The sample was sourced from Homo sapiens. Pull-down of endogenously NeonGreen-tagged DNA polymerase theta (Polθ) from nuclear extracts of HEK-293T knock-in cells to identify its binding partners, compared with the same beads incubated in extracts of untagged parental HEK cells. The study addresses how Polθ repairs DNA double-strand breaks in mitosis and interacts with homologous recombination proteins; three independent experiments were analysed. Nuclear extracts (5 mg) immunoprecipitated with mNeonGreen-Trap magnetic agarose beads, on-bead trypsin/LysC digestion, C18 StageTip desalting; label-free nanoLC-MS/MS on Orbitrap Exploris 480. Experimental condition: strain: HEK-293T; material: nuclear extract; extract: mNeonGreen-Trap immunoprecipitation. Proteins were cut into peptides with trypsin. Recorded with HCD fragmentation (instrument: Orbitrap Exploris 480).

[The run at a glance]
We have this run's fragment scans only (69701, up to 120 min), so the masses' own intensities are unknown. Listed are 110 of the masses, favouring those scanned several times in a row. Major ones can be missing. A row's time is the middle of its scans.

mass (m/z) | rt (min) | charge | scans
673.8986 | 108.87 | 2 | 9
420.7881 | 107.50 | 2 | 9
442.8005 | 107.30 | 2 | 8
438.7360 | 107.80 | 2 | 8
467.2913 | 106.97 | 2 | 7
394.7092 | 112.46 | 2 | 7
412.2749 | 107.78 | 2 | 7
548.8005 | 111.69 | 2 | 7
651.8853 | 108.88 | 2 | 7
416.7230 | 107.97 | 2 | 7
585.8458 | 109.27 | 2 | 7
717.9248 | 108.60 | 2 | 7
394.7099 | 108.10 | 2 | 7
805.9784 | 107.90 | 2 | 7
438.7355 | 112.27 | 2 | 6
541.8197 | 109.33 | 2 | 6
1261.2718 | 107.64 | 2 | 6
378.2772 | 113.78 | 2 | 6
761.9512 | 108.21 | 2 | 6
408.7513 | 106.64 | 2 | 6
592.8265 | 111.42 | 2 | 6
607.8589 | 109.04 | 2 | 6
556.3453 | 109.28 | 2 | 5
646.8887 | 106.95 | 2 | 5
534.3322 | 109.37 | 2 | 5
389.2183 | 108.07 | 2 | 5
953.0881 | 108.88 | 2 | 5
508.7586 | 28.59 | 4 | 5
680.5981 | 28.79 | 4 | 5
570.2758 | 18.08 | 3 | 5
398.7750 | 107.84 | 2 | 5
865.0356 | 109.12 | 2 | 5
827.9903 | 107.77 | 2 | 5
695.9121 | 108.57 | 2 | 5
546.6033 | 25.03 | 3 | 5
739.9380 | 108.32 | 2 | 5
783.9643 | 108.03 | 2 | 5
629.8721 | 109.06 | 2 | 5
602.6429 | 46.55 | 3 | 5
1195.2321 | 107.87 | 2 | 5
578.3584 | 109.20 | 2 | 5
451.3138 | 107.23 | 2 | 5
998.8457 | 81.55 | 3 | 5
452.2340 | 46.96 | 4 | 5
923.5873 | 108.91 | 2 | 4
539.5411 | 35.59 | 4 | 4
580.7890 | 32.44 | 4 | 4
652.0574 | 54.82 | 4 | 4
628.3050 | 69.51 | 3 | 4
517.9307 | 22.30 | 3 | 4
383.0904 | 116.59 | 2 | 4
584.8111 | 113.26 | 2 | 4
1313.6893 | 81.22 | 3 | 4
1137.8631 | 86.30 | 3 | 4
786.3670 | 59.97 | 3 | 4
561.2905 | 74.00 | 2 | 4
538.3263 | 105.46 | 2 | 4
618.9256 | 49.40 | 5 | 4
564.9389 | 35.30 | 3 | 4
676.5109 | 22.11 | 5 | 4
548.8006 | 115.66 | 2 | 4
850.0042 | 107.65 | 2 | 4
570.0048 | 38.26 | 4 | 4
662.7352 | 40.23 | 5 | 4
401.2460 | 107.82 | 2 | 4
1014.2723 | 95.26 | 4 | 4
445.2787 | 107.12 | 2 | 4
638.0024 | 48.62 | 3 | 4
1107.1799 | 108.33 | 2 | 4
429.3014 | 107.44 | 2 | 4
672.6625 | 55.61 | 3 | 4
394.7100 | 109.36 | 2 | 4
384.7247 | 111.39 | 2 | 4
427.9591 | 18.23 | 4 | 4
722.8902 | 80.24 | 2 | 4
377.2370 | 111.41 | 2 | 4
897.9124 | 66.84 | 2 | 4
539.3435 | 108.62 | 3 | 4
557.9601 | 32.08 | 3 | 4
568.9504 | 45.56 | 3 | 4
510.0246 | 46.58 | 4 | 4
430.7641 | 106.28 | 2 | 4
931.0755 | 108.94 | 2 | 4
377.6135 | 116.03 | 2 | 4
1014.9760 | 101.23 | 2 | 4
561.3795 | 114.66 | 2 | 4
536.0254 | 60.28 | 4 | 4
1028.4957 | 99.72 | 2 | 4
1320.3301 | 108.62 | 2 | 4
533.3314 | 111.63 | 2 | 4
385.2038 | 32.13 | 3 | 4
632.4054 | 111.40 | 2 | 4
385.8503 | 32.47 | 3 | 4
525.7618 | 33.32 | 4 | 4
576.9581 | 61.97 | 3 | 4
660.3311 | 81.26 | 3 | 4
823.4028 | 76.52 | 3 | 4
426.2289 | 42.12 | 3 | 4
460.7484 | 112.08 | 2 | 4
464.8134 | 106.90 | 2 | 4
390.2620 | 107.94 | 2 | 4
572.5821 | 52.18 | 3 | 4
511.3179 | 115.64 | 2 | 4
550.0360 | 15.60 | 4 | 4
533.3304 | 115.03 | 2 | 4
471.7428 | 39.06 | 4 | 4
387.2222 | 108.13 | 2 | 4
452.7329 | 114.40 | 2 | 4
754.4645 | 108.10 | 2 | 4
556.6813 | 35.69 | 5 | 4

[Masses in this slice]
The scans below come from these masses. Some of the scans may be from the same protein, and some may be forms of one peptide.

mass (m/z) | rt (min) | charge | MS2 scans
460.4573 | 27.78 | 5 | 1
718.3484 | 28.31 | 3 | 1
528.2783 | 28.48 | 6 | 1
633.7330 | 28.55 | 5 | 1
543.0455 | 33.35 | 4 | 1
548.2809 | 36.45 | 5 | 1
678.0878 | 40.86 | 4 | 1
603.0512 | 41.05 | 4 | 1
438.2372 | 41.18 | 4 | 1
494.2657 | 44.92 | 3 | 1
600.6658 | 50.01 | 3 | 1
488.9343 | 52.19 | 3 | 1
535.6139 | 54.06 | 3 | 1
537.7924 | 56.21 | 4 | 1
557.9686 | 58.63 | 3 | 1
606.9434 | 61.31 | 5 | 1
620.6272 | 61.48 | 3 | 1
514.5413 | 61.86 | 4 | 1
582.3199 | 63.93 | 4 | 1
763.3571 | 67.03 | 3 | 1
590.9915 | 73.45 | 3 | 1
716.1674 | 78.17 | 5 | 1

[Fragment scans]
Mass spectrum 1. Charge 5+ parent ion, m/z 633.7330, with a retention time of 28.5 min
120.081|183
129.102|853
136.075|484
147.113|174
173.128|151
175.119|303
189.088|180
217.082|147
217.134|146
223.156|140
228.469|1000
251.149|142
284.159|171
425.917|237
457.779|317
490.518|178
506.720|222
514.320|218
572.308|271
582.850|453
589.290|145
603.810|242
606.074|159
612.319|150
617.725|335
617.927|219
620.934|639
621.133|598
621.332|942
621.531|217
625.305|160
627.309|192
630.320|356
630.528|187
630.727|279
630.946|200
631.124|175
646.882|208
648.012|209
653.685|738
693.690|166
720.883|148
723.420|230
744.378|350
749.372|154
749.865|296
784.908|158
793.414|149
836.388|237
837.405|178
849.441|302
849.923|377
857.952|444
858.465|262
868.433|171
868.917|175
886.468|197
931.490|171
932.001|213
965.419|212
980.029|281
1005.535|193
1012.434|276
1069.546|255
Fragment matches: [(621.332, "y(17)^3+"), (653.685, "y(18)^3+"), (620.934, "p-CH4SO^5+"), (621.133, "p-CH4SO^5+ isotope"), (582.850, "y(10)^2+"), (857.952, "y(16)^2+"), (630.320, "p-NH3^5+"), (744.378, "b(7)"), (457.779, "y(8)^2+"), (175.119, "y(1)"), (849.441, "y(16)-NH3^2+"), (980.029, "y(18)^2+"), (572.308, "y(16)^3+"), (1069.546, "b(10)"), (603.810, "b(11)^2+"), (514.320, "y(9)^2+"), (646.882, "y(11)^2+"), (120.081, "b(2)-NH3^2+"), (868.433, "b(17)^2+"), (931.490, "y(17)^2+"), (612.319, "b(6)-H2O")]
Proposed peptides: {"VRGVAM[+15.9949]NPVEHPFGGGNHQHIGKPSTIRR": 0.90}

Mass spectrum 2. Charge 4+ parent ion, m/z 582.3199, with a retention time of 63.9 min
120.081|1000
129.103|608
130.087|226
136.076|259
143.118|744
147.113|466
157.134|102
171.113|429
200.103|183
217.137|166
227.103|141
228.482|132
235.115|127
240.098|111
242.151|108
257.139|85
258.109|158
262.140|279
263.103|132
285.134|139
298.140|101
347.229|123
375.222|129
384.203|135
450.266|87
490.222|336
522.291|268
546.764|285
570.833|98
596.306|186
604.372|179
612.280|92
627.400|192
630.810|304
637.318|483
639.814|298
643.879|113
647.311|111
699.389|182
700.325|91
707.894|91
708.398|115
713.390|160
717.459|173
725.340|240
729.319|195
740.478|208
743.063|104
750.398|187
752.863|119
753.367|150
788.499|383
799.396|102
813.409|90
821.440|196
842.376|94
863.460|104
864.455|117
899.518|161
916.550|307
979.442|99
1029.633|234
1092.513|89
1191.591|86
Fragment matches: [(143.118, "a(2)"), (129.103, "y(1)-H2O"), (147.113, "y(1)"), (171.113, "b(2)"), (788.499, "y(7)"), (916.550, "y(8)"), (1029.633, "y(9)"), (130.087, "y(1)-NH3"), (699.389, "y(12)-NH3^2+"), (604.372, "y(5)"), (717.459, "y(6)"), (899.518, "y(8)-NH3"), (347.229, "y(3)"), (708.398, "y(12)^2+ isotope"), (643.879, "y(11)^2+"), (743.063, "y(19)^3+"), (799.396, "b(7)"), (570.833, "y(10)-NH3^2+"), (707.894, "y(12)^2+"), (450.266, "y(8)-NH3^2+")]
Proposed peptides: {"VAQEKDQLQEQLQALKESLK": 0.99}
Probably mixed in: FVHSENQHLVSPEALDFLDK/4 at m/z 582.04, with y(2) 262.140, y(3) 375.222, b(3) 384.203, y(4) 522.291, y(5) 637.318, y(7) 821.440, b(7) 842.376, b(8) 979.442, b(10) 1191.591

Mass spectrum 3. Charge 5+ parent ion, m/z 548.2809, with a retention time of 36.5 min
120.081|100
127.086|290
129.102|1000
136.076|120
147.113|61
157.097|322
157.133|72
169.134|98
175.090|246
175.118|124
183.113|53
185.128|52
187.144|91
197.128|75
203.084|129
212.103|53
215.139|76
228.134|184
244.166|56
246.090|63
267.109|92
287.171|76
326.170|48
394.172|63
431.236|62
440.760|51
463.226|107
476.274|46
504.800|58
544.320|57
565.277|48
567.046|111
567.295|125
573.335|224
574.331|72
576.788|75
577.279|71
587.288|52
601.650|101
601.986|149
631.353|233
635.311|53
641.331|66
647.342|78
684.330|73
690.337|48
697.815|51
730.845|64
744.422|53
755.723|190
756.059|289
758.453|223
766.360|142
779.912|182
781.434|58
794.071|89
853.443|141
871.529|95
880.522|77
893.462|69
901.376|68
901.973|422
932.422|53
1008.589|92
Fragment matches: [(129.102, "a(2)"), (901.973, "y(17)^2+"), (157.097, "b(2)"), (756.059, "y(21)^3+ isotope"), (175.090, "int(AM-CO)"), (573.335, "y(5)"), (758.453, "y(7)"), (755.723, "y(21)^3+"), (228.134, "b(3)"), (779.912, "y(15)^2+"), (601.986, "y(17)^3+ isotope"), (853.443, "y(16)^2+"), (203.084, "int(AM)"), (175.118, "y(1)"), (463.226, "int(PVEH)"), (601.650, "y(17)^3+"), (120.081, "imm F"), (169.134, "int(PV-CO)"), (871.529, "y(8)"), (267.109, "int(EH)"), (1008.589, "y(9)"), (187.144, "int(TI-CO)"), (647.342, "y(18)^3+"), (287.171, "y(5)^2+"), (215.139, "int(TI)"), (197.128, "int(PV)"), (893.462, "y(17)-NH3^2+"), (246.090, "int(MN)"), (504.800, "y(9)^2+"), (212.103, "int(NP)"), (326.170, "int(PVE)")]
Proposed peptides: {"GVAMNPVEHPFGGGNHQHIGKPSTIR": 0.99}
Probably mixed in: LADM[+15.9949]HSTEISLQQR/3 at m/z 548.94, with b(2) 185.128, y(3) 431.236, y(4) 544.320, y(5) 631.353, b(8) 901.376

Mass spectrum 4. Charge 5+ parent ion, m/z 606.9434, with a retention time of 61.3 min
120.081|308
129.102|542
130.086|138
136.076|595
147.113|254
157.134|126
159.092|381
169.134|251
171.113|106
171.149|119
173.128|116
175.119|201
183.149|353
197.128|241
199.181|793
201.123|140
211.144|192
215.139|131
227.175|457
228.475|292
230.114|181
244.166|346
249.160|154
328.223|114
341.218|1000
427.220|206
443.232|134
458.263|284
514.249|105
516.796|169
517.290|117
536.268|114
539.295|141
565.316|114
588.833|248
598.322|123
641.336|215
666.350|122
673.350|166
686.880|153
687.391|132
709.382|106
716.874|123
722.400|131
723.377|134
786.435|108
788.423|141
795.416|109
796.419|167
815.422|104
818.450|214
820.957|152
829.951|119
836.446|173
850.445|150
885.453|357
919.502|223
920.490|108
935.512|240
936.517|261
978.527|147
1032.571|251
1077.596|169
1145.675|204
Fragment matches: [(341.218, "y(3)"), (199.181, "a(2)"), (129.102, "y(1)-H2O"), (227.175, "b(2)"), (183.149, "int(PL-CO)"), (244.166, "y(2)"), (458.263, "y(12)^3+"), (147.113, "y(1)"), (169.134, "int(PV-CO)"), (1032.571, "b(9)"), (588.833, "y(10)^2+"), (197.128, "int(PV)"), (935.512, "y(25)^3+"), (919.502, "b(17)-NH3^2+"), (427.220, "int(PITD)"), (1145.675, "b(10)"), (211.144, "int(PL)"), (516.796, "b(9)^2+"), (1077.596, "y(9)"), (686.880, "y(12)^2+"), (820.957, "b(15)-H2O^2+"), (850.445, "y(7)"), (978.527, "y(8)"), (539.295, "y(9)^2+"), (130.086, "y(1)-NH3"), (215.139, "int(IT)"), (722.400, "y(6)"), (829.951, "b(15)^2+"), (328.223, "b(3)"), (786.435, "b(14)^2+"), (171.113, "y(3)^2+"), (514.249, "int(PITDS)")]
Proposed peptides: {"IITPLNKDHIPITDSPVVVQQHMLPPK": 0.99}

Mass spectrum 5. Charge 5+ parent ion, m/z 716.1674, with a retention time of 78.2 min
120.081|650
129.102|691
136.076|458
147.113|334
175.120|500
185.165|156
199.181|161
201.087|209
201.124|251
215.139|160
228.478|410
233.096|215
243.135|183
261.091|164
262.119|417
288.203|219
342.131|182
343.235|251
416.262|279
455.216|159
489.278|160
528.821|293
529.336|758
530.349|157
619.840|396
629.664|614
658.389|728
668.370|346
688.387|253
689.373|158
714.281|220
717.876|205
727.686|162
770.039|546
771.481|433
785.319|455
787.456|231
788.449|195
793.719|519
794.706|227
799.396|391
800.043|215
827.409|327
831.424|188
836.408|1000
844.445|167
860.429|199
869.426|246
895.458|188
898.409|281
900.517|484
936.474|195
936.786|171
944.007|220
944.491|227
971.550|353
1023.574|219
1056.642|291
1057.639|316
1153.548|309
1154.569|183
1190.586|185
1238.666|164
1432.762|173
Fragment matches: [(836.408, "b(22)^3+"), (658.389, "y(5)"), (770.039, "b(20)^3+"), (793.719, "b(21)^3+"), (175.120, "y(1)"), (900.517, "y(7)"), (771.481, "y(6)"), (971.550, "y(8)"), (416.262, "y(3)"), (869.426, "b(23)^3+"), (288.203, "y(2)")]
Proposed peptides: {"KVEELQACVETARQEQHEAQAQVAELELQLR": 0.90}

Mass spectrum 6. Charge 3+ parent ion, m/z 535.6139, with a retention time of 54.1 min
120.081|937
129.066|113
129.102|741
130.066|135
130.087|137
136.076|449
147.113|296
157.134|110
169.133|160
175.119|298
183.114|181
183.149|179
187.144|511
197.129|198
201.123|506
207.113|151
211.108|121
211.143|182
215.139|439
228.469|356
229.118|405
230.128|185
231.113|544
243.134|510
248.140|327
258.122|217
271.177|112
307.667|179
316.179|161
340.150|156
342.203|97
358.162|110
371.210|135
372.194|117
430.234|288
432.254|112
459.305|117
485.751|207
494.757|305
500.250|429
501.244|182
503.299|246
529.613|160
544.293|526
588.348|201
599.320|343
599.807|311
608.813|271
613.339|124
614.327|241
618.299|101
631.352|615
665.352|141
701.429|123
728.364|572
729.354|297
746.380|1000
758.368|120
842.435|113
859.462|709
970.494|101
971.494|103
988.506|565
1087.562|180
Fragment matches: [(746.380, "b(6)"), (120.081, "imm F"), (129.102, "y(1)-H2O"), (859.462, "b(7)"), (631.352, "y(5)"), (728.364, "b(6)-H2O"), (988.506, "y(8)"), (544.293, "y(9)^2+"), (243.134, "int(LE)"), (201.123, "int(EV-CO)"), (215.139, "int(LE-CO)"), (500.250, "b(4)-H2O"), (229.118, "int(EV)"), (599.320, "b(5)-H2O"), (248.140, "a(2)"), (599.807, "y(10)-H2O^2+"), (494.757, "y(8)^2+"), (729.354, "b(6)-NH3"), (147.113, "y(1)"), (430.234, "y(7)^2+"), (608.813, "y(10)^2+"), (503.299, "y(4)"), (614.327, "y(5)-NH3"), (258.122, "b(2)-H2O"), (485.751, "y(8)-H2O^2+"), (501.244, "b(4)-NH3"), (1087.562, "y(9)"), (307.667, "y(5)-NH3^2+"), (316.179, "y(5)^2+"), (529.613, "p-H2O^3+"), (340.150, "int(EVE-H2O)"), (665.352, "b(11)^2+"), (130.087, "y(1)-NH3"), (130.066, "y(2)-NH3^2+"), (371.210, "b(3)-H2O"), (613.339, "y(5)-H2O"), (211.108, "int(EV-H2O)"), (372.194, "b(3)-NH3"), (842.435, "b(7)-NH3"), (432.254, "y(3)"), (358.162, "int(EVE)"), (971.494, "y(8)-NH3"), (970.494, "y(8)-H2O"), (342.203, "int(LEV)")]
Proposed peptides: {"QFLEVELDQAREK": 0.99}

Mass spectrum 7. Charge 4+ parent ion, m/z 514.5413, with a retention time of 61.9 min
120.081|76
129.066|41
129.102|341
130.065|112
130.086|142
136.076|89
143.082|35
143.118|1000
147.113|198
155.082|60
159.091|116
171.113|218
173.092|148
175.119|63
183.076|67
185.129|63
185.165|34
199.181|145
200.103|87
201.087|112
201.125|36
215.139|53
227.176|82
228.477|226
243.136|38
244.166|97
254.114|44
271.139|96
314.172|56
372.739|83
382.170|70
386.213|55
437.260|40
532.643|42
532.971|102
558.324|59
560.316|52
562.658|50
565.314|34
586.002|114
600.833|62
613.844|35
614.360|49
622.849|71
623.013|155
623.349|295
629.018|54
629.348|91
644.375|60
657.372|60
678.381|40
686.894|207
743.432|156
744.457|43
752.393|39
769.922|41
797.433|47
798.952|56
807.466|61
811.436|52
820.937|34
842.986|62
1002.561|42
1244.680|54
Fragment matches: [(143.118, "a(2)"), (129.102, "y(1)-H2O"), (171.113, "b(2)"), (686.894, "y(11)^2+"), (147.113, "y(1)"), (743.432, "y(12)^2+"), (173.092, "int(EA-CO)"), (130.086, "y(1)-NH3"), (586.002, "y(15)^3+"), (201.087, "int(EA)"), (271.139, "int(AAQ)"), (629.348, "y(16)^3+ isotope"), (200.103, "int(AQ)"), (372.739, "y(6)^2+"), (622.849, "y(10)^2+"), (183.076, "int(EA-H2O)"), (842.986, "y(14)^2+"), (807.466, "y(13)^2+"), (558.324, "y(9)^2+"), (314.172, "int(LEA)"), (798.952, "y(13)-NH3^2+"), (386.213, "int(RQT)"), (1244.680, "y(10)"), (629.018, "y(16)^3+"), (215.139, "int(LE-CO)"), (614.360, "y(5)-NH3"), (1002.561, "y(8)"), (678.381, "y(11)-NH3^2+"), (437.260, "y(7)^2+"), (243.136, "int(LE)"), (201.125, "int(TV)"), (613.844, "y(10)-H2O^2+"), (143.082, "int(AA)")]
Proposed peptides: {"GLEAAQIKELEELRQTVK": 0.99}

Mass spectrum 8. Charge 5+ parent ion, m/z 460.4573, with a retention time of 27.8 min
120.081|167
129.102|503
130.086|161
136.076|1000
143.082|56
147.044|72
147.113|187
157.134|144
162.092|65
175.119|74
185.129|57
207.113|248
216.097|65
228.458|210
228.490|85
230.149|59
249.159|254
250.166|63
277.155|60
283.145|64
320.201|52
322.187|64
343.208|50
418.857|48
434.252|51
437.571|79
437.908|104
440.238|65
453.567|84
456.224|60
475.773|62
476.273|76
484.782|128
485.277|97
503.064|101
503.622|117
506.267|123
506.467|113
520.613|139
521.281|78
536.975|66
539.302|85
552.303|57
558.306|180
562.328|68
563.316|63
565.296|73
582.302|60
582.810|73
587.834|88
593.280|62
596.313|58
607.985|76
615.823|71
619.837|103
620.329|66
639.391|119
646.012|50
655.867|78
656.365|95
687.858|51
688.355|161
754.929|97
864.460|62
Fragment matches: [(484.782, "b(9)^2+"), (639.391, "y(6)"), (619.837, "b(12)-NH3^2+"), (656.365, "y(13)-H2O^2+"), (476.273, "b(9)-NH3^2+"), (175.119, "y(1)"), (565.296, "y(11)^2+"), (615.823, "y(12)^2+"), (475.773, "b(9)-H2O^2+"), (230.149, "a(2)"), (320.201, "y(6)^2+"), (434.252, "b(8)^2+"), (343.208, "y(3)")]
Proposed peptides: {"KESRPGLVTVTSSQSTPAKAPR isolated at M+1": 0.85}

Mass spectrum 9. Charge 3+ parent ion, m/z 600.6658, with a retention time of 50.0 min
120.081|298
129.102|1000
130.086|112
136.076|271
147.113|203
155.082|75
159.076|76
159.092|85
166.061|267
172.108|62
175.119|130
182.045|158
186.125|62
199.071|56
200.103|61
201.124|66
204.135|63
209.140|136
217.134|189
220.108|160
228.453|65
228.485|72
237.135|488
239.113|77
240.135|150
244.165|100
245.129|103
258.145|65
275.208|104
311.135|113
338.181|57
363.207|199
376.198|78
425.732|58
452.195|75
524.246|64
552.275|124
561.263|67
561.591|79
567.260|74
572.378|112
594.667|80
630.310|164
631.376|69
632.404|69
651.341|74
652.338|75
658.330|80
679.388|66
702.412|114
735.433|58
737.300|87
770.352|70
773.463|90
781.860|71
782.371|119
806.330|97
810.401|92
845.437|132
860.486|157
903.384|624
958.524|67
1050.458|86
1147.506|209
Fragment matches: [(129.102, "y(1)-H2O"), (147.113, "y(1)"), (860.486, "y(8)"), (552.275, "b(5)-H2O"), (702.412, "y(6)"), (311.135, "b(3)-NH3"), (130.086, "y(1)-NH3"), (275.208, "y(2)"), (810.401, "b(7)-NH3"), (773.463, "y(7)"), (594.667, "p-H2O^3+"), (631.376, "y(5)"), (172.108, "a(2)"), (200.103, "b(2)")]
Proposed peptides: {"QAQLEKELSAALQDKK": 0.90}

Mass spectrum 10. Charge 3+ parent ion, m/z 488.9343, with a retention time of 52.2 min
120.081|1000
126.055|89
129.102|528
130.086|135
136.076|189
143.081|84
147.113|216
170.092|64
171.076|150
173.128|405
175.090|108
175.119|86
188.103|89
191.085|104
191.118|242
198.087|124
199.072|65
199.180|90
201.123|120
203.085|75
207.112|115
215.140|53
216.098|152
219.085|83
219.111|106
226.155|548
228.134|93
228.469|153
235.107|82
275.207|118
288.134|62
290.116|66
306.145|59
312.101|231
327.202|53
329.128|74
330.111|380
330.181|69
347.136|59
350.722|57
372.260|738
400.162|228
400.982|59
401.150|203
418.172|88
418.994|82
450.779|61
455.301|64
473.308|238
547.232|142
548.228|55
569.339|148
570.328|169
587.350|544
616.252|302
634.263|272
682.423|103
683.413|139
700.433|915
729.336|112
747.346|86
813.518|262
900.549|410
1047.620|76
Fragment matches: [(120.081, "imm F"), (700.433, "y(6)"), (372.260, "y(3)"), (226.155, "int(PK)"), (587.350, "y(5)"), (129.102, "y(1)-H2O"), (900.549, "y(8)"), (173.128, "int(SI-CO)"), (330.111, "b(3)-NH3"), (634.263, "b(6)-H2O"), (813.518, "y(7)"), (191.118, "int(AF-CO)"), (473.308, "y(4)"), (400.162, "b(4)-H2O"), (147.113, "y(1)"), (401.150, "b(4)-NH3"), (570.328, "y(5)-NH3"), (216.098, "b(2)"), (569.339, "y(5)-H2O"), (547.232, "b(5)-H2O"), (683.413, "y(6)-NH3"), (130.086, "y(1)-NH3"), (198.087, "b(2)-H2O"), (201.123, "int(SI)"), (275.207, "y(2)"), (207.112, "int(FS-CO)"), (175.090, "int(MA-CO)"), (219.111, "int(AF)"), (682.423, "y(6)-H2O"), (228.134, "int(LN)"), (188.103, "a(2)"), (418.172, "b(4)"), (747.346, "b(7)-H2O"), (235.107, "int(FS)"), (1047.620, "y(9)"), (203.085, "int(MA)"), (329.128, "b(3)-H2O"), (290.116, "int(SMA)"), (199.072, "b(2)-NH3"), (455.301, "y(4)-H2O"), (288.134, "int(AFS-H2O)"), (450.779, "y(8)^2+"), (347.136, "b(3)"), (306.145, "int(AFS)"), (350.722, "y(6)^2+"), (327.202, "int(TPK)")]
Proposed peptides: {"QSMAFSILNTPKK": 0.99}

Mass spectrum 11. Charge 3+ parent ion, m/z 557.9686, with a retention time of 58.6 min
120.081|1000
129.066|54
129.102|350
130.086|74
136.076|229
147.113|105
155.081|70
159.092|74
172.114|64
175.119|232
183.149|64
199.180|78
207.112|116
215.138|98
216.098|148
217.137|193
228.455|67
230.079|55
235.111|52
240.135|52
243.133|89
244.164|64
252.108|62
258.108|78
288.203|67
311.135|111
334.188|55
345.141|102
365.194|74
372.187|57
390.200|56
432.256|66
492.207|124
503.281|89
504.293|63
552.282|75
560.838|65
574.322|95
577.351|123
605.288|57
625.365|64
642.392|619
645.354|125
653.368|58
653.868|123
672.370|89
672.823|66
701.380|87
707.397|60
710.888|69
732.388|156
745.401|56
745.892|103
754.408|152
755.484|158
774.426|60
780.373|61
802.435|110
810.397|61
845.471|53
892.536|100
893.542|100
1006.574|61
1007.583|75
Against scan 9, this peptide measures about 128.09 Da lighter. Recurring here: scan 9's y(1). Shifted by that mass: that scan's y(5) to 503.281 (y(4) here), y(6) to 574.322 (y(5) here), y(8) to 732.388 (y(7) here).
Fragment matches: [(129.102, "y(1)-H2O"), (732.388, "y(7)"), (645.354, "y(6)"), (311.135, "b(3)-NH3"), (147.113, "y(1)"), (574.322, "y(5)"), (503.281, "y(4)"), (552.282, "b(5)-H2O"), (130.086, "y(1)-NH3"), (810.397, "b(7)-NH3"), (372.187, "y(3)-H2O"), (390.200, "y(3)"), (845.471, "y(8)")]
Proposed peptides: {"QAQLEKELSAALQDK": 0.90}
Probably mixed in: FSQELLSNGELNHLPLKER/4 at m/z 556.80, with y(1) 175.119, y(3) 432.256, b(4) 492.207, y(5) 642.392, y(7) 892.536, y(8) 1006.574

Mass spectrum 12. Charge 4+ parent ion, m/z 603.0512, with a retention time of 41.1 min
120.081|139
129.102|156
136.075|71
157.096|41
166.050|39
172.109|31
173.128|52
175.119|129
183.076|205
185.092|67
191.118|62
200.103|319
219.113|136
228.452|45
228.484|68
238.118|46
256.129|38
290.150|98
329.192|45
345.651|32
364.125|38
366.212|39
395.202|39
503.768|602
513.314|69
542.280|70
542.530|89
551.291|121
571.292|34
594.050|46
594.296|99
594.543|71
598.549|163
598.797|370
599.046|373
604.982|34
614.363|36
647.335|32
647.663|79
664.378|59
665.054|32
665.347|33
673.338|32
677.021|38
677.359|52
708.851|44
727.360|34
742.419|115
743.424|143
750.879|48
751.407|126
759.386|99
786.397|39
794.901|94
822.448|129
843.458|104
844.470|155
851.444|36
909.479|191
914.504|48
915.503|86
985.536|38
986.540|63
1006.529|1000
Fragment matches: [(1006.529, "y(18)-NH3^2+"), (599.046, "p-NH3^4+ isotope"), (598.797, "p-NH3^4+"), (598.549, "p-H2O^4+"), (175.119, "y(1)"), (759.386, "y(13)^2+"), (794.901, "y(14)^2+"), (542.530, "y(19)^4+ isotope"), (542.280, "y(19)^4+"), (677.359, "y(18)^3+ isotope"), (750.879, "y(13)-NH3^2+"), (708.851, "y(12)^2+"), (366.212, "y(6)^2+"), (786.397, "y(14)-NH3^2+"), (677.021, "y(18)^3+"), (364.125, "b(3)-NH3"), (851.444, "y(15)^2+"), (345.651, "b(6)-H2O^2+"), (673.338, "y(11)^2+")]
Proposed peptides: {"QDHAQQLATAAEEREASLRER": 0.90}
Probably mixed in: FAAATGATPIAGR/2 at m/z 602.33, with b(2) 219.113, b(3) 290.150, y(5) 513.314, y(6) 614.363, y(8) 742.419, y(10) 914.504, y(11) 985.536

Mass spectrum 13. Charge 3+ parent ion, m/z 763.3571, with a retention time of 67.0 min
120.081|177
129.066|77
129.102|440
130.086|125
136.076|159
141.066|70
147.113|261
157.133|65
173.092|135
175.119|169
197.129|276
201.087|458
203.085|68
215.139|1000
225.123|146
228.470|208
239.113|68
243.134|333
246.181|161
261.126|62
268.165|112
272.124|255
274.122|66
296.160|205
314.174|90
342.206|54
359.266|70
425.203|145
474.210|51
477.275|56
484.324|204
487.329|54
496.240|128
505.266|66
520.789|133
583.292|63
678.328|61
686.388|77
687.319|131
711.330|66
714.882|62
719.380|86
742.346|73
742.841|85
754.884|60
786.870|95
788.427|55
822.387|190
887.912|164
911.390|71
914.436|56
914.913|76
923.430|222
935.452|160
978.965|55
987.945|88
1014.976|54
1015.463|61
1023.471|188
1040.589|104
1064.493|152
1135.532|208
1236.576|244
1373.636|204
Fragment matches: [(215.139, "a(2)"), (201.087, "int(AE)"), (129.102, "y(1)-H2O"), (243.134, "b(2)"), (147.113, "y(1)"), (272.124, "int(AEA)"), (1236.576, "y(11)"), (923.430, "y(17)^2+"), (1135.532, "y(10)"), (296.160, "b(3)-H2O"), (1373.636, "y(12)"), (822.387, "y(15)^2+"), (1023.471, "y(19)^2+"), (887.912, "y(16)^2+"), (246.181, "y(2)"), (935.452, "y(8)"), (1064.493, "y(9)"), (225.123, "b(2)-H2O"), (425.203, "b(4)-H2O"), (173.092, "int(TA)"), (687.319, "y(12)^2+"), (496.240, "b(5)-H2O"), (130.086, "y(1)-NH3"), (786.870, "y(14)^2+"), (314.174, "b(3)"), (987.945, "y(18)^2+"), (719.380, "y(6)"), (742.841, "y(13)-NH3^2+"), (914.913, "y(17)-NH3^2+"), (742.346, "y(13)-H2O^2+"), (359.266, "y(3)"), (203.085, "int(AM)"), (239.113, "int(HT)"), (274.122, "int(AMA)"), (914.436, "y(17)-H2O^2+"), (487.329, "y(4)")]
Proposed peptides: {"ELAEAMAAQHTAESECEQLVK": 0.99}

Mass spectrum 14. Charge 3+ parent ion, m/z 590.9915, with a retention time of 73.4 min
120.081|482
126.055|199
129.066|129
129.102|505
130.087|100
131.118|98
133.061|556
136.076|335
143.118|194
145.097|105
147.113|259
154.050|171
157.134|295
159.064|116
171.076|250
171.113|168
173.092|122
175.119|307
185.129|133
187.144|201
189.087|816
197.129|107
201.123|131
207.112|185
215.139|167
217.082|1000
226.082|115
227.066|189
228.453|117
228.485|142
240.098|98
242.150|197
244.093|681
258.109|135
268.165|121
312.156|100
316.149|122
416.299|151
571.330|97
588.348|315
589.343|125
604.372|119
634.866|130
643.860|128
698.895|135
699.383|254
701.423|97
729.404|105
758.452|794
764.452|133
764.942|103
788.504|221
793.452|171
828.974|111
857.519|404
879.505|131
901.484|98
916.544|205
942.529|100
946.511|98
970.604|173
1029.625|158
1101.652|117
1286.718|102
Against scan 2, this peptide measures about 555.30 Da lighter. Recurring here: scan 2's y(1), y(5), y(8) and y(9). Shifted by that mass: that scan's b(7) to 244.093 (b(2) here).
Fragment matches: [(244.093, "b(2)"), (129.102, "y(1)-H2O"), (147.113, "y(1)"), (699.383, "y(12)-NH3^2+"), (916.544, "y(8)"), (227.066, "b(2)-NH3"), (1029.625, "y(9)"), (698.895, "y(12)-H2O^2+"), (764.452, "y(13)^2+"), (634.866, "y(11)-H2O^2+"), (643.860, "y(11)^2+"), (604.372, "y(5)"), (226.082, "b(2)-H2O"), (1286.718, "y(11)"), (130.087, "y(1)-NH3")]
Proposed peptides: {"DQLQEQLQALKESLK": 0.90}
Probably mixed in: SEVATLTAAGKEVMLVGIGDKIR/4 at m/z 590.33, with y(1) 175.119, b(2) 217.082, b(3) 316.149, y(3) 416.299, y(5) 588.348, y(7) 758.452, y(8) 857.519, y(9) 970.604

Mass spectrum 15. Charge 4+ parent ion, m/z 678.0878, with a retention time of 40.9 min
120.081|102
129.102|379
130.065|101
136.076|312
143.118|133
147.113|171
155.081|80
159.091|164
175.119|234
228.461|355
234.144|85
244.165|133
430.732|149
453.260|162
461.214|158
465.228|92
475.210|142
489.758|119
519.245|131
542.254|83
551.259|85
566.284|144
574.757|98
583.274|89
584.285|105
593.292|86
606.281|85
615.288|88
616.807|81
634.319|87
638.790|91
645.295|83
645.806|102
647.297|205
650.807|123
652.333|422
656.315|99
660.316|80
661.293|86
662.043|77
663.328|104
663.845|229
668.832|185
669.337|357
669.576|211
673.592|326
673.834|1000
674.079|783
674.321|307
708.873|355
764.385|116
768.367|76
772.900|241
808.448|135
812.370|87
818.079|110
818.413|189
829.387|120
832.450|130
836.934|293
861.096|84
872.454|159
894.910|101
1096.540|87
Fragment matches: [(673.834, "p-NH3^4+"), (674.079, "p-NH3^4+ isotope"), (652.333, "y(12)^2+"), (708.873, "y(13)^2+"), (673.592, "p-H2O^4+"), (836.934, "y(15)^2+"), (772.900, "y(14)^2+"), (175.119, "y(1)"), (647.297, "b(11)^2+"), (818.413, "y(22)^3+ isotope"), (872.454, "y(16)^2+"), (430.732, "y(7)^2+"), (566.284, "y(10)^2+"), (475.210, "b(8)-NH3^2+"), (519.245, "b(9)^2+"), (829.387, "b(7)"), (764.385, "y(14)-NH3^2+"), (818.079, "y(22)^3+"), (574.757, "b(10)-NH3^2+"), (638.790, "b(11)-NH3^2+"), (583.274, "b(10)^2+"), (812.370, "b(7)-NH3"), (861.096, "y(23)^3+"), (616.807, "y(11)^2+"), (660.316, "b(18)^3+")]
Proposed peptides: {"QEATRQDHAQQLATAAEEREASLR": 0.99}

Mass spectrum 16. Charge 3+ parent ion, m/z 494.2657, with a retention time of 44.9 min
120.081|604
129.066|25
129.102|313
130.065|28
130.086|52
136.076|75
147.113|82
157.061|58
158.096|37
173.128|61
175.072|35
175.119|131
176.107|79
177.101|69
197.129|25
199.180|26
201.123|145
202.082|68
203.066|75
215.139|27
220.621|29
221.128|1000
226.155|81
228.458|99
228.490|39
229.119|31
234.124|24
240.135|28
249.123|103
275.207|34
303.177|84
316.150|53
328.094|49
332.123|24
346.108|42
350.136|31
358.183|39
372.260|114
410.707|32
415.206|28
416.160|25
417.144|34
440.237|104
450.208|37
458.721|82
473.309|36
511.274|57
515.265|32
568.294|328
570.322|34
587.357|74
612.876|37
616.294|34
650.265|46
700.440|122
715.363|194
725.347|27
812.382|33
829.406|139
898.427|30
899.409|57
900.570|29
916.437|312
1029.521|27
Against scan 10, the neutral mass is about 15.99 Da heavier. Shared peaks include that scan's y(1), y(2), y(3), y(4), y(5) and y(6).
Fragment matches: [(120.081, "imm F"), (129.102, "y(1)-H2O"), (700.440, "y(6)"), (372.260, "y(3)"), (147.113, "y(1)"), (587.357, "y(5)"), (130.086, "y(1)-NH3"), (650.265, "b(6)-H2O"), (346.108, "b(3)-NH3"), (473.309, "y(4)"), (570.322, "y(5)-NH3"), (417.144, "b(4)-NH3"), (275.207, "y(2)"), (416.160, "b(4)-H2O")]
Proposed peptides: {"QSM[+15.9949]AFSILNTPKK": 0.99}
Probably mixed in: TFSDISNFGAHQR/3 at m/z 493.90, with y(1) 175.119, b(2) 249.123, y(2) 303.177, y(3) 440.237, y(4) 511.274, y(5) 568.294, y(6) 715.363, y(7) 829.406, y(8) 916.437, y(9) 1029.521

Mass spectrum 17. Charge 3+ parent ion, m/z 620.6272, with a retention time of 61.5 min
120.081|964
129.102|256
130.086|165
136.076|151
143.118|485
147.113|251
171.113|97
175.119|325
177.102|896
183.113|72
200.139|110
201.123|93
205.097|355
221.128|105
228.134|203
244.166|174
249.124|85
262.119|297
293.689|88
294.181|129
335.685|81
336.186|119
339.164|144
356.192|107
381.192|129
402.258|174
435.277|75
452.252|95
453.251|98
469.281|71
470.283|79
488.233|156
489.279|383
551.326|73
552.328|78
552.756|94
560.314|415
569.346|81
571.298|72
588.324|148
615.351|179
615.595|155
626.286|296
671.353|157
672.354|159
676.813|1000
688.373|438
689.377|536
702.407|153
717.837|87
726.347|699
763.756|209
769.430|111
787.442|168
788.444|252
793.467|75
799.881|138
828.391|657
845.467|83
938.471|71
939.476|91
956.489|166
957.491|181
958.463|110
Fragment matches: [(676.813, "y(12)^2+"), (120.081, "imm F"), (177.102, "a(2)"), (726.347, "y(13)^2+"), (828.391, "y(15)^2+"), (205.097, "b(2)"), (175.119, "y(1)"), (262.119, "b(3)"), (626.286, "y(11)^2+"), (402.258, "y(3)"), (488.233, "y(9)^2+"), (588.324, "y(5)"), (799.881, "y(14)^2+"), (221.128, "int(TF-CO)"), (552.756, "y(10)^2+"), (201.123, "int(VT)"), (717.837, "y(13)-NH3^2+"), (249.124, "int(TF)"), (571.298, "y(5)-NH3"), (183.113, "int(VT-H2O)")]
Proposed peptides: {"GFGFVTFENSADADRAR": 0.99}

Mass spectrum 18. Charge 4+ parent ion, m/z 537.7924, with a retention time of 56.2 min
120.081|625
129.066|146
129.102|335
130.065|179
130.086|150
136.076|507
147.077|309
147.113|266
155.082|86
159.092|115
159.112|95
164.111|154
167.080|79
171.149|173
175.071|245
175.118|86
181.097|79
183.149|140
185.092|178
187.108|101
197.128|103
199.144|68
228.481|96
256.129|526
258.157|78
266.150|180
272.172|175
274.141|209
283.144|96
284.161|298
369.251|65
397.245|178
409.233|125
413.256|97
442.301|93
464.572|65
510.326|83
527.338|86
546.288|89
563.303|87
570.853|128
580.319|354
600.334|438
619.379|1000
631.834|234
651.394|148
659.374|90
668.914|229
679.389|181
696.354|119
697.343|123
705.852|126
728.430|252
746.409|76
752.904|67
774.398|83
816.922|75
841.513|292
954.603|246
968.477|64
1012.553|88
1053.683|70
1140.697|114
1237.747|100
Fragment matches: [(129.102, "y(1)-H2O"), (147.113, "y(1)"), (631.834, "b(11)^2+"), (130.086, "y(1)-NH3"), (696.354, "b(12)^2+"), (159.112, "y(3)^2+"), (563.303, "b(10)^2+"), (816.922, "b(14)^2+"), (752.904, "b(13)^2+"), (464.572, "b(12)^3+")]
Proposed peptides: {"ELRAEAERLGHELQQAGLK": 0.90}

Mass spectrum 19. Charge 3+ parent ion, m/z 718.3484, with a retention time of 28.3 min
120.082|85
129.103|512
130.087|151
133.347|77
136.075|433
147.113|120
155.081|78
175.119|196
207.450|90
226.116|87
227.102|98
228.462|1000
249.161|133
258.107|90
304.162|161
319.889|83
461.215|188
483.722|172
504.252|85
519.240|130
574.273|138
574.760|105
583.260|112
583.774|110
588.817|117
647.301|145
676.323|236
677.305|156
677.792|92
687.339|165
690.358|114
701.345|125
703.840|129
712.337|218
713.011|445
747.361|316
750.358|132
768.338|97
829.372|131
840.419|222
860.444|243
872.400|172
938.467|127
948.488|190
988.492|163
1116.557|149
Against scan 15, the neutral mass is about 556.30 Da lighter. The peaks in common include that scan's b(7), b(9)^2+, b(10)^2+, b(11)^2+ and y(1).
Fragment matches: [(747.361, "y(7)"), (860.444, "y(8)"), (676.323, "y(6)"), (712.337, "p-H2O^3+"), (175.119, "y(1)"), (483.722, "b(8)^2+"), (988.492, "y(9)"), (304.162, "y(2)"), (1116.557, "y(10)"), (647.301, "b(11)^2+"), (574.273, "b(10)-H2O^2+"), (829.372, "b(7)"), (519.240, "b(9)^2+"), (703.840, "b(12)^2+"), (583.260, "b(10)^2+"), (574.760, "b(10)-NH3^2+"), (258.107, "b(2)")]
Proposed peptides: {"QEATRQDHAQQLATAAEER": 0.99}

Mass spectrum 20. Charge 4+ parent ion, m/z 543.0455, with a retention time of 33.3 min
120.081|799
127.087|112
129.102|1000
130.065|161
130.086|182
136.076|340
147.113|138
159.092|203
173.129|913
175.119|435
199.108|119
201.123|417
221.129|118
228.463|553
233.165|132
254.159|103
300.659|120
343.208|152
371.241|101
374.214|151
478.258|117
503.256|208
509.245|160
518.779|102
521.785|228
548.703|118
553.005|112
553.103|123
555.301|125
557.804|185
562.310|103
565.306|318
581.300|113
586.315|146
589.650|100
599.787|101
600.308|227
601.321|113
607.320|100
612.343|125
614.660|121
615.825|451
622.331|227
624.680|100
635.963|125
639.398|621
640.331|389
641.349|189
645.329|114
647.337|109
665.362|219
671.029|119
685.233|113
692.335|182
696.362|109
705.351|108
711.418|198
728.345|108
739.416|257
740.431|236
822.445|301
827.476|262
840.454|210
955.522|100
Fragment matches: [(639.398, "y(6)"), (615.825, "y(12)^2+"), (175.119, "y(1)"), (640.331, "b(6)"), (565.306, "y(11)^2+"), (822.445, "b(8)-H2O"), (827.476, "y(8)"), (739.416, "b(7)"), (740.431, "y(7)"), (521.785, "y(10)^2+"), (622.331, "b(6)-H2O"), (665.362, "y(13)^2+"), (840.454, "b(8)"), (711.418, "a(7)"), (509.245, "b(5)-H2O"), (343.208, "y(3)"), (612.343, "a(6)"), (555.301, "b(11)-H2O^2+"), (254.159, "y(2)-H2O"), (955.522, "y(9)"), (607.320, "y(12)-NH3^2+")]
Proposed peptides: {"ESRPGLVTVTSSQSTPAKAPR": 0.99}

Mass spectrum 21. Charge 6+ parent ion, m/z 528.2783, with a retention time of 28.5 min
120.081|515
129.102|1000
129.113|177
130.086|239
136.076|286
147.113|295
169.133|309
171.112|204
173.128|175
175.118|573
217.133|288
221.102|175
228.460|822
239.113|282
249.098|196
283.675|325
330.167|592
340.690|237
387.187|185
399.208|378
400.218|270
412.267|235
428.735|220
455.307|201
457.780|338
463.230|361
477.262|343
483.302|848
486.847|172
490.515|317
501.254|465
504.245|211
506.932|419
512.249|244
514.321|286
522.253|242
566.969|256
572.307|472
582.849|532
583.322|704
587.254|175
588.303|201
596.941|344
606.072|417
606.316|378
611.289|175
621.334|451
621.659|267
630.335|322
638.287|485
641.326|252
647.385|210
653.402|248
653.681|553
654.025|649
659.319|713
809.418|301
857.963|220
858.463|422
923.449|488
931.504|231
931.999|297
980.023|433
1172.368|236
Same neutral mass as scan 1, in a different charge state and at about the same time. Shared peaks include that scan's y(9)^2+, y(10)^2+, y(16)^2+, y(16)^3+, y(17)^2+, y(17)^3+, y(18)^2+ and y(18)^3+.
Fragment matches: [(483.302, "b(5)"), (175.118, "y(1)"), (653.681, "y(18)^3+"), (582.849, "y(10)^2+"), (120.081, "b(2)-NH3^2+"), (572.307, "y(16)^3+"), (621.334, "y(17)^3+"), (980.023, "y(18)^2+"), (858.463, "y(16)^2+ isotope"), (463.230, "int(PVEH)"), (457.780, "y(8)^2+"), (630.335, "b(6)"), (931.999, "y(17)^2+ isotope"), (514.321, "y(9)^2+"), (522.253, "b(15)^3+"), (412.267, "b(4)"), (931.504, "y(17)^2+"), (857.963, "y(16)^2+"), (455.307, "a(5)"), (129.113, "imm R")]
Proposed peptides: {"VRGVAM[+15.9949]NPVEHPFGGGNHQHIGKPSTIRR": 0.90}

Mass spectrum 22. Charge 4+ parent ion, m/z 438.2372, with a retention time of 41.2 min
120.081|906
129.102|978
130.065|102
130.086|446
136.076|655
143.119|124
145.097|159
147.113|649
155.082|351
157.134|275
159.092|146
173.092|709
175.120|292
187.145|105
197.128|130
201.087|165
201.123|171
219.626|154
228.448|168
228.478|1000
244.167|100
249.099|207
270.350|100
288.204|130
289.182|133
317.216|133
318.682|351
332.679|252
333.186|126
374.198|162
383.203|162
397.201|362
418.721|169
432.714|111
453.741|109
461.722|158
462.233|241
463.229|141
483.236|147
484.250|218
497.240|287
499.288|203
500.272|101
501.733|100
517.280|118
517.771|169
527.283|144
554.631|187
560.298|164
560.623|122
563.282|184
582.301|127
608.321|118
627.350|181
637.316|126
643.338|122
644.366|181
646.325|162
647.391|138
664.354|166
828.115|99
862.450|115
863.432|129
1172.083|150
Relative to scan 18, this peptide measures about 398.22 Da lighter. The peaks in common include that scan's y(1). Moved by the same mass, divided by the ion's charge: scan 18's b(11)^2+ to 432.714 (b(8)^2+ here), b(12)^2+ to 497.240 (b(9)^2+ here).
Fragment matches: [(129.102, "y(1)-H2O"), (173.092, "a(2)"), (147.113, "y(1)"), (130.086, "y(1)-NH3"), (497.240, "b(9)^2+"), (499.288, "y(5)-NH3"), (627.350, "y(6)-NH3"), (644.366, "y(6)"), (201.087, "b(2)"), (560.298, "y(15)^3+"), (317.216, "y(3)"), (517.280, "y(14)^3+"), (432.714, "b(8)^2+")]
Proposed peptides: {"AEAERLGHELQQAGLK": 0.90}

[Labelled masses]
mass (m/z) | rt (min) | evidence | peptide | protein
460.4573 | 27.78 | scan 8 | KESRPGLVTVTSSQSTPAKAPR isolated at M+1 | DTL
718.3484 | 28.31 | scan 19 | QEATRQDHAQQLATAAEER | NUMA1
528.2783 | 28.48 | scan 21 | VRGVAM[+15.9949]NPVEHPFGGGNHQHIGKPSTIRR | RPL8
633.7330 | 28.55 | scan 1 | VRGVAM[+15.9949]NPVEHPFGGGNHQHIGKPSTIRR | RPL8
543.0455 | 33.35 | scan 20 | ESRPGLVTVTSSQSTPAKAPR | DTL
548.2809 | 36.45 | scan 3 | GVAMNPVEHPFGGGNHQHIGKPSTIR | RPL8
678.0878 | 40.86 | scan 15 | QEATRQDHAQQLATAAEEREASLR | NUMA1
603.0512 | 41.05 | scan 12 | QDHAQQLATAAEEREASLRER | NUMA1
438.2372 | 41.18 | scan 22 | AEAERLGHELQQAGLK | NUMA1
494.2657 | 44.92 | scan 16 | QSM[+15.9949]AFSILNTPKK | NUMA1
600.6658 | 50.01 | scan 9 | QAQLEKELSAALQDKK | NUMA1
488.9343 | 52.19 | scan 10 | QSMAFSILNTPKK | NUMA1
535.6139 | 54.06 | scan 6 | QFLEVELDQAREK | NUMA1
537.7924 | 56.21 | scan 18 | ELRAEAERLGHELQQAGLK | NUMA1
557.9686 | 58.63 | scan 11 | QAQLEKELSAALQDK | NUMA1
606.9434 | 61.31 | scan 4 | IITPLNKDHIPITDSPVVVQQHMLPPK | NUP155
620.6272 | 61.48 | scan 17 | GFGFVTFENSADADRAR | RBFOX2 (or a close relative)
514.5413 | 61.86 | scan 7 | GLEAAQIKELEELRQTVK | NUMA1
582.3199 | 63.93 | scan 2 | VAQEKDQLQEQLQALKESLK | NUMA1
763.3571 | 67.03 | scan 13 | ELAEAMAAQHTAESECEQLVK | NUMA1
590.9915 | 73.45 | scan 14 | DQLQEQLQALKESLK | NUMA1
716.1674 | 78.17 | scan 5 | KVEELQACVETARQEQHEAQAQVAELELQLR | NUMA1

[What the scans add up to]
- Scans 1, 3 and 21: 2 peptides of Large ribosomal subunit protein uL2 (RPL8, P62917). These scans cover residues 199-227 of its 257 residues.
- Scans 2, 5, 6, 7, 9, 10, 11, 12, 13, 14, 15, 16, 18, 19 and 22: 14 peptides of Nuclear mitotic apparatus protein 1 (NUMA1, Q14980). These scans cover residues 359-374, 574-599, 651-681, 693-712, 788-808, 1071-1088, 1463-1475, 1647-1665 and 2046-2058 of its 2115 residues.
- Scans 8 and 20: 2 peptides of Denticleless protein homolog (DTL, Q9NZJ0). These scans cover residues 414-435 of its 730 residues.